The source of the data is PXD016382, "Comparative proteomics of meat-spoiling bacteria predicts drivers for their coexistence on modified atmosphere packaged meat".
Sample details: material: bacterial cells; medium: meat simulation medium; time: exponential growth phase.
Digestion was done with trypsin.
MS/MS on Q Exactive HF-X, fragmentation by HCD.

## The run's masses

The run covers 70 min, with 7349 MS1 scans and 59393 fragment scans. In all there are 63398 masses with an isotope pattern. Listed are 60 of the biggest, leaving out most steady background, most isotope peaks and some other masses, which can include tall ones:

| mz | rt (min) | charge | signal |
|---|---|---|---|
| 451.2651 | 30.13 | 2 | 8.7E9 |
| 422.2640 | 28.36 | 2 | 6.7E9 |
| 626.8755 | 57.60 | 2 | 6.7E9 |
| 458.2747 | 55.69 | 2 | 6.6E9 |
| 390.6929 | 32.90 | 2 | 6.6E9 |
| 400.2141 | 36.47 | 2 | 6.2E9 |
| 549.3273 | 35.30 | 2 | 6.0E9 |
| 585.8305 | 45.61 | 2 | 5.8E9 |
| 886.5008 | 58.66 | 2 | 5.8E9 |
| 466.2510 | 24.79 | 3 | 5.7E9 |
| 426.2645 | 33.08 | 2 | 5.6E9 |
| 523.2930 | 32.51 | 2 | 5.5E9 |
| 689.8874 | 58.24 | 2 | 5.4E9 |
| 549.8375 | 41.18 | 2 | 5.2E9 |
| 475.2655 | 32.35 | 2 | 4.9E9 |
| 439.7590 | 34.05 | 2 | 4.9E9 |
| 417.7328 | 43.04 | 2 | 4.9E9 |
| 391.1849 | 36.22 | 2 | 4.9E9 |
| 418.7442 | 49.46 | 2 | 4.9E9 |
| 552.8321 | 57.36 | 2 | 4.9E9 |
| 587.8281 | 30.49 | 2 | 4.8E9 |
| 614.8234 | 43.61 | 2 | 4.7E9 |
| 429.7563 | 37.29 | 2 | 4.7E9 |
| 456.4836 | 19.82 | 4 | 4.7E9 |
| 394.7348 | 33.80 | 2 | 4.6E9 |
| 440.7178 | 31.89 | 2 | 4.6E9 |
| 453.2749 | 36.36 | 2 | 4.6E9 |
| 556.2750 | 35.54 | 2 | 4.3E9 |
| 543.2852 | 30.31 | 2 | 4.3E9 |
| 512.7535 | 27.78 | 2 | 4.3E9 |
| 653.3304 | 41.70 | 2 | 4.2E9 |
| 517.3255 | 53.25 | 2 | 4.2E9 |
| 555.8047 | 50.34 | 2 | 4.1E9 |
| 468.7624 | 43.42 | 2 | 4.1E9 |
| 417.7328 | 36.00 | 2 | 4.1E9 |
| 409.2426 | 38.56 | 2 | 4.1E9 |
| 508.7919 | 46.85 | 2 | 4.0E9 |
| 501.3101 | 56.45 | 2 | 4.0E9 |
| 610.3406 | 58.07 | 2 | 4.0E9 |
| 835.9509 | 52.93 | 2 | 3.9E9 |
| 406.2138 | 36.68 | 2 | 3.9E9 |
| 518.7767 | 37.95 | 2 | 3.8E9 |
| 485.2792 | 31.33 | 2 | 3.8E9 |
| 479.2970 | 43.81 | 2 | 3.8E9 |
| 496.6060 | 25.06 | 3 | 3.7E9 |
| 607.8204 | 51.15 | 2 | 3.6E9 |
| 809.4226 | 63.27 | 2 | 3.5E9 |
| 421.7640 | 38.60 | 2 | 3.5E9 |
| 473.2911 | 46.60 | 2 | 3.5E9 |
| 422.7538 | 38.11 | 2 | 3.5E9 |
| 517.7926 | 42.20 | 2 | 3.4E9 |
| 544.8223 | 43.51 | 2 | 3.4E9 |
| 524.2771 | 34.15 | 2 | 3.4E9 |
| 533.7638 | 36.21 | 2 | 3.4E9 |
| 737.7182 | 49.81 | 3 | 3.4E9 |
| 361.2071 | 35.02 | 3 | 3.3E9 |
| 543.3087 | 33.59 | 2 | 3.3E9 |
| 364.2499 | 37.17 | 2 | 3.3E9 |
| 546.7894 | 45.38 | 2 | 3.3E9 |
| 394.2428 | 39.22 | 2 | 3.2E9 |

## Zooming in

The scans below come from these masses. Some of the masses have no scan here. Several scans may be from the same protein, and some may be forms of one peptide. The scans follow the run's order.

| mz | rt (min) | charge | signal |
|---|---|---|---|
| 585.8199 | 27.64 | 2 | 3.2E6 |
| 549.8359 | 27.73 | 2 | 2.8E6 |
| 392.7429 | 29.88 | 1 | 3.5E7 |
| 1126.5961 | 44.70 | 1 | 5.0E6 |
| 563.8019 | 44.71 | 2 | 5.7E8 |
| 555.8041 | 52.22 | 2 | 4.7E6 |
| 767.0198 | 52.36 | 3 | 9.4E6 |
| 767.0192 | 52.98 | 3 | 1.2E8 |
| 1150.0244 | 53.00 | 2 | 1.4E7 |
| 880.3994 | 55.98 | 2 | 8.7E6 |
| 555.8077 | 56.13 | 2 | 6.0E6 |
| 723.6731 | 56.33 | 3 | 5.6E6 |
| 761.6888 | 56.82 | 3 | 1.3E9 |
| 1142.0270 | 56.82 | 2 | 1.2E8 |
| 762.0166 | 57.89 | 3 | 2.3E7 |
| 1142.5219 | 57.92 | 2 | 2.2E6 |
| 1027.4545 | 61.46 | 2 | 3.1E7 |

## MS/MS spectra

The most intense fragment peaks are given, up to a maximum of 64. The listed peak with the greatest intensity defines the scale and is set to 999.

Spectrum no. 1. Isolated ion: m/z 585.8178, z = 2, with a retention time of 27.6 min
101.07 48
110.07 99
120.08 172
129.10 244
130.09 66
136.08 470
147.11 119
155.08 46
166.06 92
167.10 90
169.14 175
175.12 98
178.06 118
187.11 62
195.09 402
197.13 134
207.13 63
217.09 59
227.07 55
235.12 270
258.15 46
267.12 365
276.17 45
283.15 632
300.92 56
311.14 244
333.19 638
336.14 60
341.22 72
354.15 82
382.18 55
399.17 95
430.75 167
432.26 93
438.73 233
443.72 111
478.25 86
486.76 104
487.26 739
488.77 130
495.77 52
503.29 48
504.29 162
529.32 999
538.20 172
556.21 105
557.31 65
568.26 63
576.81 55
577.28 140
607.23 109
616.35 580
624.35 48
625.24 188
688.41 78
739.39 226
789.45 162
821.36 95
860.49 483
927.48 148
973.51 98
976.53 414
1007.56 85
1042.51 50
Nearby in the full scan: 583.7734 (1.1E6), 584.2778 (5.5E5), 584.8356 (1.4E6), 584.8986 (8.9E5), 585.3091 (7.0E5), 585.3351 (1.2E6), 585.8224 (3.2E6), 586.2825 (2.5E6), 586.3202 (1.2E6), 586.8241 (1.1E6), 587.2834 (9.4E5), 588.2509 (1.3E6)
Matched peaks:
y1: 147.11
y4: 503.29
y5: 688.41
y6: 789.45
y7: 860.49
y7++: 430.75
y8: 1007.56
y8++: 504.29
b2: 311.14
b3: 382.18
y1-H2O: 129.10
y1-NH3: 130.09
y2-NH3: 258.15
y8-NH3++: 495.77
a2: 283.15
parent-H2O++: 576.81
internal ATK(cam)E: 487.26
immonium Q: 101.07
immonium F: 120.08
immonium Y: 136.08
Possible identities:
#1 YFATK(cam)EVQK - likely, 70%

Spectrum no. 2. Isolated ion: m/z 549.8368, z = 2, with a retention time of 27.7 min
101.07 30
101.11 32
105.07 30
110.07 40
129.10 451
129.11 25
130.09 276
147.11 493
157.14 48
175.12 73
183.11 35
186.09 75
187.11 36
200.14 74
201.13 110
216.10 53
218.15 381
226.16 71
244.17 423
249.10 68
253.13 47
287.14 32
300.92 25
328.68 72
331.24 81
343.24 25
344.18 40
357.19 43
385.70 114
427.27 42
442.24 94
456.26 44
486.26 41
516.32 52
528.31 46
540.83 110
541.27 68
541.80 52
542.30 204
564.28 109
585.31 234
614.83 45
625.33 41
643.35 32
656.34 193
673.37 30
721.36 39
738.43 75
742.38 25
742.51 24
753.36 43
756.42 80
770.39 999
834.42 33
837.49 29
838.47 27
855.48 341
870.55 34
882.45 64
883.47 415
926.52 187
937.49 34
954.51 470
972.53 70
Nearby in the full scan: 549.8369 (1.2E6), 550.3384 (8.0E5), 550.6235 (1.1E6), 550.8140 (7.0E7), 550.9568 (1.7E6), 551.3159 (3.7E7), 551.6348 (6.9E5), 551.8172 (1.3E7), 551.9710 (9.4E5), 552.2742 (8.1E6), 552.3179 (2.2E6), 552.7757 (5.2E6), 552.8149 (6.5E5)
Matched peaks:
y1: 147.11
y2: 244.17
y3: 343.24
y7: 870.55
b4: 542.30
b5: 643.35
y1-H2O: 129.10
y1-NH3: 130.09
y2-H2O: 226.16
y7-NH3++: 427.27
b5-H2O: 625.33
b6-H2O: 738.43
b7-H2O: 837.49
b7-NH3: 838.47
a2: 201.13
parent-H2O++: 540.83
immonium Q: 101.07
immonium K: 101.11
Possible identities:
#1 EVQK(cam)TIVPK - likely, 65%
#2 (cam)-EVQKTIVPK - unlikely, 5%
Too few site-determining ions to place the modification firmly.

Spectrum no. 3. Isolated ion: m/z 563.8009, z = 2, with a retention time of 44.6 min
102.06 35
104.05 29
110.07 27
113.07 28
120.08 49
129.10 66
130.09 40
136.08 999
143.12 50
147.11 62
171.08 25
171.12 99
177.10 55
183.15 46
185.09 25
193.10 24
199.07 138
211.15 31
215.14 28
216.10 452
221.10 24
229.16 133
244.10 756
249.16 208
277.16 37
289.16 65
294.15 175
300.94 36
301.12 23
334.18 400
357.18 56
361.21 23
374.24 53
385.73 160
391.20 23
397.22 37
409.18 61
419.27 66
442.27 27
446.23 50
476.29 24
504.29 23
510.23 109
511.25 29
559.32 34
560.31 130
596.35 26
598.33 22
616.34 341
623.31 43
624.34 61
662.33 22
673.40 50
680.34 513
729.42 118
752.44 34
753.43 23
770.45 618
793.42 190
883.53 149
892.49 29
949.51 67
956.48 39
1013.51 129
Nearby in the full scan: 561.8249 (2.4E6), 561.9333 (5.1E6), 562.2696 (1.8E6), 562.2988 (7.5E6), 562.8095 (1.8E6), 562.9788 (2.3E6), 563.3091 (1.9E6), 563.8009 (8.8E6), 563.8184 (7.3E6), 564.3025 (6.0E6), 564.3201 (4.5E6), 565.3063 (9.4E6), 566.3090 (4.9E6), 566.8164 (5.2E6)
Matched peaks:
y1: 147.11
y2: 294.15
y3: 409.18
y4: 510.23
y5: 623.31
y6: 680.34
y7: 793.42
y7++: 397.22
y8: 956.48
y9: 1013.51
b2: 171.12
b3: 334.18
b5: 504.29
y1-H2O: 129.10
y1-NH3: 130.09
y4-CH4SO: 446.23
y5-CH4SO: 559.32
y6-CH4SO: 616.34
y6-H2O: 662.33
y7-CH4SO: 729.42
y8-CH4SO: 892.49
y9-CH4SO: 949.51
a2: 143.12
a5: 476.29
internal GY-CO: 193.10
internal LT: 215.14
internal GY: 221.10
internal YI-CO: 249.16
internal YI: 277.16
internal GYIG: 391.20
immonium M: 104.05
immonium Y: 136.08
Possible identities:
#1 LGYIGLTDM(ox)K - confident, 99%

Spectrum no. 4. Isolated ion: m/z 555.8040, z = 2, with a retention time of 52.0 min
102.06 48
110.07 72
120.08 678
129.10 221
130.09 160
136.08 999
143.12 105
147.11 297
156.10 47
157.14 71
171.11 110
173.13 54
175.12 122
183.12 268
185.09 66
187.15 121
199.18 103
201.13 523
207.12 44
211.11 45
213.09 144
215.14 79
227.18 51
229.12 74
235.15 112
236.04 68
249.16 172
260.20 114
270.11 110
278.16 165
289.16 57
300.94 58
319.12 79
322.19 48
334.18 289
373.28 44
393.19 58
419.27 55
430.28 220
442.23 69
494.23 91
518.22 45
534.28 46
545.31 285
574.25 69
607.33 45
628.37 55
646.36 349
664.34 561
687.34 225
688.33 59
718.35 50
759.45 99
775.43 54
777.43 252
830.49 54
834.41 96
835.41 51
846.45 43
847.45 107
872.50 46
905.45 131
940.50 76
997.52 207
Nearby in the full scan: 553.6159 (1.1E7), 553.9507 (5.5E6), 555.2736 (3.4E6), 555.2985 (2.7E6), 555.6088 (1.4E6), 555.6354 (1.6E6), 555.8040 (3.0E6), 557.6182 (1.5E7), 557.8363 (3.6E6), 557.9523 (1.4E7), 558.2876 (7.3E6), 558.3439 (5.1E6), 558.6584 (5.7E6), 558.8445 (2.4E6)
Against scan 3, this peptide measures about 15.99 Da lighter. Recurring here: that scan's b2, b3 and y1. Moved by the same mass: that scan's y2 to 278.16, y3 to 393.19, y4 to 494.23, y5 to 607.33, y6 to 664.34.
Matched peaks:
y1: 147.11
y2: 278.16
y3: 393.19
y4: 494.23
y5: 607.33
y6: 664.34
y7: 777.43
y8: 940.50
y9: 997.52
b2: 171.11
b3: 334.18
y1-H2O: 129.10
y1-NH3: 130.09
a2: 143.12
immonium Y: 136.08
Possible identities:
#1 LGYIGLTDMK - confident, 99%

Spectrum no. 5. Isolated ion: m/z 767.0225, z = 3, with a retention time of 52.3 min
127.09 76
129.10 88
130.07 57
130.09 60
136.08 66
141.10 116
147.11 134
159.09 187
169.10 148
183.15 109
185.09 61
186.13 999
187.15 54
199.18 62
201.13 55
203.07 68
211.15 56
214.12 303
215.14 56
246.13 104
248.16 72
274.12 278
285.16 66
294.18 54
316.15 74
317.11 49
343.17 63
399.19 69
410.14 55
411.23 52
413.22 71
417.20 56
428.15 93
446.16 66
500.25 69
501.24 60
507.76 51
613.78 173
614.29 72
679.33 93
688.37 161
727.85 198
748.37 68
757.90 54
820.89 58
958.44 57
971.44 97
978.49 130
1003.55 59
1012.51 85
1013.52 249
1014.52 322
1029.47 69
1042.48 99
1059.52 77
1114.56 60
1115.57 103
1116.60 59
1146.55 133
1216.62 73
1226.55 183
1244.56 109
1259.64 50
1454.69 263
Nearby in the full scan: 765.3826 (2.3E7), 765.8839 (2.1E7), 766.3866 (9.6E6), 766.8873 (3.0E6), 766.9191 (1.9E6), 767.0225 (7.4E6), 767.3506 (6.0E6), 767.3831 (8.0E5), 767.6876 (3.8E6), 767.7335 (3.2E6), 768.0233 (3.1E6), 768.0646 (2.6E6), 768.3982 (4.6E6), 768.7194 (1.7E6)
Matched peaks:
y1: 147.11
y2: 248.16
y3: 411.23
y5: 679.33
y7: 971.44
y8: 1042.48
y9: 1244.56
y11: 1454.69
y11++: 727.85
y12++: 820.89
b2: 214.12
b3: 343.17
y1-H2O: 129.10
y1-NH3: 130.09
y9-H2O: 1226.55
y9-H2O++: 613.78
a2: 186.13
internal PI-CO: 183.15
internal PI: 211.15
internal SW-CO: 246.13
internal SW: 274.12
internal DNS: 317.11
internal PIW(ox): 413.22
internal EDNS: 446.16
immonium Y: 136.08
immonium W: 159.09
Possible identities:
#1 NVEDNSWPIW(ox)AYEHMYTK - probable, 95%

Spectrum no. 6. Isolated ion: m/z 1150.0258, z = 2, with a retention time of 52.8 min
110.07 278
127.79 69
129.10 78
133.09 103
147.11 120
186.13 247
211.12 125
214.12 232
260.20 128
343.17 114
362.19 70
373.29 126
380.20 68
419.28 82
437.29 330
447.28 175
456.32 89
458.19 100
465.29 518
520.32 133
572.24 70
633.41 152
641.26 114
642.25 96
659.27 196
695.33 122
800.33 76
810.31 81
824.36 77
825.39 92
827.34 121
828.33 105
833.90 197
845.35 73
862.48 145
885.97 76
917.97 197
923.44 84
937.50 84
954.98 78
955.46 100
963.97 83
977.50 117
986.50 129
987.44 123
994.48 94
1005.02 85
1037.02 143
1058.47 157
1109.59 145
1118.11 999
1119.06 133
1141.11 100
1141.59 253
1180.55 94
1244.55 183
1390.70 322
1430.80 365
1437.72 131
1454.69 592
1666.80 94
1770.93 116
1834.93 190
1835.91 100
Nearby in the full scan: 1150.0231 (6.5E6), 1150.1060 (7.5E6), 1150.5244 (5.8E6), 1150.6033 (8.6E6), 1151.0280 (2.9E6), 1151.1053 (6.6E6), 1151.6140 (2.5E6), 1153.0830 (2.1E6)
The same neutral mass as scan 5, at another charge and at about the same time. A modification may sit on another residue here, which would move the fragments between the two sites. The peaks in common include scan 5's b2, b3, y1, y9 and y11.
Matched peaks:
y1: 147.11
y5: 695.33
y6: 824.36
y7: 987.44
y8: 1058.47
y9: 1244.55
y11: 1454.69
b2: 214.12
b3: 343.17
b4: 458.19
b5: 572.24
b6: 659.27
b7: 845.35
y1-H2O: 129.10
y9-CH4SO: 1180.55
y11-CH4SO: 1390.70
b6-H2O: 641.26
b6-NH3: 642.25
b7-H2O: 827.34
b7-NH3: 828.33
a2: 186.13
immonium H: 110.07
Possible identities:
#1 NVEDNSWPIWAYEHM(ox)YTK - confident, 99%
Apparently also in the isolation window: IITHPNFNGNTLDNDIM(ox)LIK, 2+, precursor 1150.11. Ions: y2 260.20, y3 373.29, b4 465.29, y4 520.32, y5 633.41, y7 862.48, b8 937.50, b13 1437.72, b15 1666.80, y16 1834.93

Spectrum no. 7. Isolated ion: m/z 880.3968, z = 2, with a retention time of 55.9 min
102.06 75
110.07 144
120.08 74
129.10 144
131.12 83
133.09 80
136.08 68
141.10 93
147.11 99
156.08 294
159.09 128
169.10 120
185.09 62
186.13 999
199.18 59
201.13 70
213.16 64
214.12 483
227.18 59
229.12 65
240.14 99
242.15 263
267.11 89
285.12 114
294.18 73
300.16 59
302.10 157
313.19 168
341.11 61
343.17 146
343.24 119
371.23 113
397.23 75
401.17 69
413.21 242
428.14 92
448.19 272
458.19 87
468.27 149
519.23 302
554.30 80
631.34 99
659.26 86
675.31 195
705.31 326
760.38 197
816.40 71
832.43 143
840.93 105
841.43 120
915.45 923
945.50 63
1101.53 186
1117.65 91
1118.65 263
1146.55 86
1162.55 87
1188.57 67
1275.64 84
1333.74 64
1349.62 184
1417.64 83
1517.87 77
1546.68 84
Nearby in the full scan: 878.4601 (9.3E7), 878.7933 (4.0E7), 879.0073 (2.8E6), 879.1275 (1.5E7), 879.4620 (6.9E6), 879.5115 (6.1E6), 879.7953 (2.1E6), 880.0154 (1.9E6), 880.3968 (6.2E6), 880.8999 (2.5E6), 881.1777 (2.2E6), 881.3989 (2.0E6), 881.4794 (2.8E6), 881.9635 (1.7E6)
Relative to scan 6, the neutral mass is about 539.26 Da lighter. Recurring here: that scan's b2, b3, b4 and b6. Shifted by that mass: that scan's y7 to 448.19 (y3 here), y8 to 519.23 (y4 here), y9 to 705.31 (y5 here), y11 to 915.45 (y7 here).
Matched peaks:
y1: 156.08
y2: 285.12
y3: 448.19
y4: 519.23
y5: 705.31
y7: 915.45
y8: 1101.53
y9: 1188.57
y11: 1417.64
y12: 1546.68
b2: 214.12
b3: 343.17
b4: 458.19
b6: 659.26
y2-H2O: 267.11
a2: 186.13
internal VE-CO: 201.13
internal VE: 229.12
internal WPI: 397.23
internal PIWA: 468.27
internal PIWAYE: 760.38
immonium E: 102.06
immonium H: 110.07
immonium Y: 136.08
immonium W: 159.09
Possible identities:
#1 NVEDNSWPIWAYEH - confident, 99%

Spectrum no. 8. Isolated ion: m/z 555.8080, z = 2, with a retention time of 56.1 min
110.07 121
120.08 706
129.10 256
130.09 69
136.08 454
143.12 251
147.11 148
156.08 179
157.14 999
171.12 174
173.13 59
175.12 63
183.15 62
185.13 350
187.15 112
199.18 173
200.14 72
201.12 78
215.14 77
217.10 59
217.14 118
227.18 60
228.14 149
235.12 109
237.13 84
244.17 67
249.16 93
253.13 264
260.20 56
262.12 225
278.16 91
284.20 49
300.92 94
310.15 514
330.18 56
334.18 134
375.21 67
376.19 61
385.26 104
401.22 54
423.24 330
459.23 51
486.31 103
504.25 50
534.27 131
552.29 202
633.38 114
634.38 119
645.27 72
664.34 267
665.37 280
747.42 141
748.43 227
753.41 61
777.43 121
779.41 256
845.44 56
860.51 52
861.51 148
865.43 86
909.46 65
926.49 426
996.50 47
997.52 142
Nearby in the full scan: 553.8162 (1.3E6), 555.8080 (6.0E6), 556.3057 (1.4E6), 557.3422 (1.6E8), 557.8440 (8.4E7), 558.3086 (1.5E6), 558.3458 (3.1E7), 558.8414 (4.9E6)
The same precursor as scan 4, but 4 min later. The peaks in common include scan 4's b2, b3, y1, y2, y6, y7 and y9.
Matched peaks:
y1: 147.11
y2: 278.16
y6: 664.34
y7: 777.43
y9: 997.52
b2: 171.12
b3: 334.18
y1-H2O: 129.10
y1-NH3: 130.09
a2: 143.12
immonium Y: 136.08
Possible identities:
#1 LGYIGLTDMK - probable, 90%

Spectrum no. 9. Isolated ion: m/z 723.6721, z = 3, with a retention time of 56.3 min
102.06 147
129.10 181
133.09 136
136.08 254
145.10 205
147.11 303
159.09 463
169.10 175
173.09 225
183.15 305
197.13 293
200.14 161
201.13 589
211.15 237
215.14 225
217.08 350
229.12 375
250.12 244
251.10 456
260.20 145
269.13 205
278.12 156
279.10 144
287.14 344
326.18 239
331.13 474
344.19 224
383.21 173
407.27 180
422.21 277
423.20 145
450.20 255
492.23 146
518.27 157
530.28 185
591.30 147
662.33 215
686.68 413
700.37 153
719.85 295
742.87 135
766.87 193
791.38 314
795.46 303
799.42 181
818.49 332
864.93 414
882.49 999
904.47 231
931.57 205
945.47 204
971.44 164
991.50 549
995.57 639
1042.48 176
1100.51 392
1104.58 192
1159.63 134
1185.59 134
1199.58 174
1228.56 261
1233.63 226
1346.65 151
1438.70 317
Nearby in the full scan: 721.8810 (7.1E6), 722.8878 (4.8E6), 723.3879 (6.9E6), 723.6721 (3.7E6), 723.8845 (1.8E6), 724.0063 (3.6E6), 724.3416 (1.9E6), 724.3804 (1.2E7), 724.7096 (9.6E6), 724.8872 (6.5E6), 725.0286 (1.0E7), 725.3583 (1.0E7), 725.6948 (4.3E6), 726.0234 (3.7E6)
Compared with scan 5, the neutral mass is about 130.05 Da lighter. Shared peaks include scan 5's y1, y7 and y8.
Matched peaks:
y1: 147.11
y7: 971.44
y8: 1042.48
y9: 1228.56
y11: 1438.70
y11++: 719.85
b2: 229.12
y1-H2O: 129.10
a2: 201.13
immonium E: 102.06
immonium Y: 136.08
immonium W: 159.09
Possible identities:
#1 VEDNSWPIWAYEHMYTK - probable, 90%

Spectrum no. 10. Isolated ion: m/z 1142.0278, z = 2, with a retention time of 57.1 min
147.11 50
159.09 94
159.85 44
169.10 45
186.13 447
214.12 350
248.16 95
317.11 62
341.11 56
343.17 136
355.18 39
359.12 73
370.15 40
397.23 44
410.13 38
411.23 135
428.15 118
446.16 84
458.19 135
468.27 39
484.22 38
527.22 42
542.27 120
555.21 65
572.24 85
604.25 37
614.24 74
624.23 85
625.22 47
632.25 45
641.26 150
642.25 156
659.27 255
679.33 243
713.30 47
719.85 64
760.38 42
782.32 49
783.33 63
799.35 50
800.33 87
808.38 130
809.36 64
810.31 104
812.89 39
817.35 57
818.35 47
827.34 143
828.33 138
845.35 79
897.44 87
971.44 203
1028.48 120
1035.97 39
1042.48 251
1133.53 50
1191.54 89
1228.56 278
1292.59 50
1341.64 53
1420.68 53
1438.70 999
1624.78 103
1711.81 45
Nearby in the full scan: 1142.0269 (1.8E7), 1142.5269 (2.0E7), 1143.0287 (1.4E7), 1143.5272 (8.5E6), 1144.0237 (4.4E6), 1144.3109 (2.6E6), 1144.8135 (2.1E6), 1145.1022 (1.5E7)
Compared with scan 6, this peptide measures about 16.00 Da lighter. Shared peaks include that scan's b2, b3, b4, b5, b6, b7 and y1. Moved by the same mass: scan 6's y5 to 679.33, y6 to 808.38, y7 to 971.44, y8 to 1042.48, y9 to 1228.56.
Matched peaks:
y1: 147.11
y2: 248.16
y3: 411.23
y4: 542.27
y5: 679.33
y6: 808.38
y7: 971.44
y8: 1042.48
y9: 1228.56
y10: 1341.64
y11: 1438.70
y11++: 719.85
y12: 1624.78
y12++: 812.89
y13: 1711.81
b2: 214.12
b3: 343.17
b4: 458.19
b5: 572.24
b6: 659.27
b7: 845.35
y11-H2O: 1420.68
b5-NH3: 555.21
b6-H2O: 641.26
b6-NH3: 642.25
b7-H2O: 827.34
b7-NH3: 828.33
a2: 186.13
a7: 817.35
internal DNS: 317.11
internal EDN-H2O: 341.11
internal EDN: 359.12
internal WPI: 397.23
internal EDNS: 446.16
internal PIWA: 468.27
internal PIWAYE: 760.38
immonium W: 159.09
Possible identities:
#1 NVEDNSWPIWAYEHMYTK - confident, 99%

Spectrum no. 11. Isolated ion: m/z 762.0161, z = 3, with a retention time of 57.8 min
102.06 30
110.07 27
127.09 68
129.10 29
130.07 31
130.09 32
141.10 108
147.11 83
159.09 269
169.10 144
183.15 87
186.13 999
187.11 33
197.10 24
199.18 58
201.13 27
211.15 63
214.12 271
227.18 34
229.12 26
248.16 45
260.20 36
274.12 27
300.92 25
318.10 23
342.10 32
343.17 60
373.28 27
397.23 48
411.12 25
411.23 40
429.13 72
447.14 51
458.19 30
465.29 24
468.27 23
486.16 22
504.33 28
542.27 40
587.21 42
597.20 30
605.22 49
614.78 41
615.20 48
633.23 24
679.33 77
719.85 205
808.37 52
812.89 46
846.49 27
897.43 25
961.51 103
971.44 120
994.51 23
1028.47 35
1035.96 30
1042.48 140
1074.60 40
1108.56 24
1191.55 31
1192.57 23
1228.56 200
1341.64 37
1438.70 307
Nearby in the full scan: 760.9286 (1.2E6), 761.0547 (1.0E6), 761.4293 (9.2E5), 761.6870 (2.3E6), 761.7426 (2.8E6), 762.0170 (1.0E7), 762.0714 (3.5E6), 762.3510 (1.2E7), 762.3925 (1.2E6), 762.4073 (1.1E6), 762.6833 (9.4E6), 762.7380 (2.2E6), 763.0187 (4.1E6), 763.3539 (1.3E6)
Against scan 10, this peptide measures about 0.99 Da heavier. Shared peaks include scan 10's y6, y7, y8, y9, y10, y11, y11++ and y12++.
Matched peaks:
y1: 147.11
y2: 248.16
y3: 411.23
y4: 542.27
y5: 679.33
y6: 808.37
y7: 971.44
y8: 1042.48
y9: 1228.56
y9++: 614.78
y10: 1341.64
y11: 1438.70
y11++: 719.85
y12++: 812.89
y16++: 1035.96
b2: 214.12
b3: 343.17
b4: 458.19
y1-H2O: 129.10
y1-NH3: 130.09
b2-NH3: 197.10
a2: 186.13
internal PI-CO: 183.15
internal VE-CO: 201.13
internal PI: 211.15
internal VE: 229.12
internal SW: 274.12
internal DN(deam)S: 318.10
internal WPI: 397.23
internal EDN(deam)S: 447.14
internal PIWA: 468.27
immonium E: 102.06
immonium H: 110.07
immonium W: 159.09
Possible identities:
#1 NVEDN(deam)SWPIWAYEHMYTK - probable, 95%

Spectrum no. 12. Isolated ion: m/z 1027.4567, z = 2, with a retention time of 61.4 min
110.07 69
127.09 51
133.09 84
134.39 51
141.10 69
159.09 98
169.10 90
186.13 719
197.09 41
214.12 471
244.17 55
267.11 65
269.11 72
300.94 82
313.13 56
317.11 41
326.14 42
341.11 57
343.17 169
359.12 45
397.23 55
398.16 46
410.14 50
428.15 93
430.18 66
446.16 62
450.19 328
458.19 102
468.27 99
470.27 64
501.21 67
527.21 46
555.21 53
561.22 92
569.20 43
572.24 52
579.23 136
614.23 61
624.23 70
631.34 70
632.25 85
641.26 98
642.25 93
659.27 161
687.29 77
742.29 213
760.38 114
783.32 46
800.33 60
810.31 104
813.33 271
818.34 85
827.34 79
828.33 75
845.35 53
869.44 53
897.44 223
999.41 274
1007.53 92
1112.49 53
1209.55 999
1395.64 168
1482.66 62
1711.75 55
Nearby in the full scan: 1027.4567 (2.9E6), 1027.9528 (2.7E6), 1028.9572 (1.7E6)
Compared with scan 10, this peptide measures about 229.14 Da lighter. Recurring here: scan 10's b2, b3, b4, b5, b6 and b7. Shifted by that mass: scan 10's y4 to 313.13 (y2 here), y5 to 450.19 (y3 here), y6 to 579.23 (y4 here), y7 to 742.29 (y5 here), y8 to 813.33 (y6 here).
Matched peaks:
y2: 313.13
y3: 450.19
y4: 579.23
y5: 742.29
y6: 813.33
y7: 999.41
y8: 1112.49
y9: 1209.55
y10: 1395.64
y11: 1482.66
y13: 1711.75
b2: 214.12
b3: 343.17
b4: 458.19
b5: 572.24
b6: 659.27
b7: 845.35
y4-H2O: 561.22
b2-NH3: 197.09
b3-NH3: 326.14
b5-NH3: 555.21
b6-H2O: 641.26
b6-NH3: 642.25
b7-H2O: 827.34
b7-NH3: 828.33
a2: 186.13
internal EH: 267.11
internal HM: 269.11
internal DNS: 317.11
internal EDN-H2O: 341.11
internal EDN: 359.12
internal WPI: 397.23
internal EHM: 398.16
internal YEH: 430.18
internal EDNS: 446.16
internal PIWA: 468.27
internal AYEH: 501.21
internal PIWAYE: 760.38
immonium H: 110.07
immonium W: 159.09
Possible identities:
#1 NVEDNSWPIWAYEHMY - confident, 99%

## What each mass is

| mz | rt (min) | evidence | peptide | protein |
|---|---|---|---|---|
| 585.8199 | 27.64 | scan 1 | YFATK(cam)EVQK (uncertain) | Phosphate-binding protein (A0A9Q3SWW7), if the peptide is right |
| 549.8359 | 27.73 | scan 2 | EVQK(cam)TIVPK (uncertain) | Phosphate-binding protein (A0A9Q3SWW7), if the peptide is right |
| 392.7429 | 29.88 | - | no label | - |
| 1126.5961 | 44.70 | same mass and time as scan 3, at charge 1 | LGYIGLTDM(ox)K | Phosphate-binding protein (A0A9Q3SWW7) |
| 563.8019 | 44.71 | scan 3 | LGYIGLTDM(ox)K | Phosphate-binding protein (A0A9Q3SWW7) |
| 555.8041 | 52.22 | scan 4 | LGYIGLTDMK | Phosphate-binding protein (A0A9Q3SWW7) |
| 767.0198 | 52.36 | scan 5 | NVEDNSWPIW(ox)AYEHMYTK | Phosphate-binding protein (A0A9Q3SWW7) |
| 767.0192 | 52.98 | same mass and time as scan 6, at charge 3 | NVEDNSWPIWAYEHM(ox)YTK | Phosphate-binding protein (A0A9Q3SWW7) |
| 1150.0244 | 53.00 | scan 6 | NVEDNSWPIWAYEHM(ox)YTK | Phosphate-binding protein (A0A9Q3SWW7) |
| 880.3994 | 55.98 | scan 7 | NVEDNSWPIWAYEH | Phosphate-binding protein (A0A9Q3SWW7) |
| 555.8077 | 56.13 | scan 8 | LGYIGLTDMK | Phosphate-binding protein (A0A9Q3SWW7) |
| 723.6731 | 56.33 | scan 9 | VEDNSWPIWAYEHMYTK | Phosphate-binding protein (A0A9Q3SWW7) |
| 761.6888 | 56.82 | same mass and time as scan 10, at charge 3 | NVEDNSWPIWAYEHMYTK | Phosphate-binding protein (A0A9Q3SWW7) |
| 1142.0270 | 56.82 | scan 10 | NVEDNSWPIWAYEHMYTK | Phosphate-binding protein (A0A9Q3SWW7) |
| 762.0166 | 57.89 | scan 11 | NVEDN(deam)SWPIWAYEHMYTK | Phosphate-binding protein (A0A9Q3SWW7) |
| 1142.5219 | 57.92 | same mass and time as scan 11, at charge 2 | NVEDN(deam)SWPIWAYEHMYTK | Phosphate-binding protein (A0A9Q3SWW7) |
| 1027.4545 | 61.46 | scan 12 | NVEDNSWPIWAYEHMY | Phosphate-binding protein (A0A9Q3SWW7) |

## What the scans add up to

- Scans 3, 4, 5, 6, 7, 8, 9, 10, 11 and 12: 5 peptides of Phosphate-binding protein (C122C_0470, A0A9Q3SWW7). These scans cover residues 236-253 and 280-289 of its 301 residues. Scans 1 and 2 may belong here too.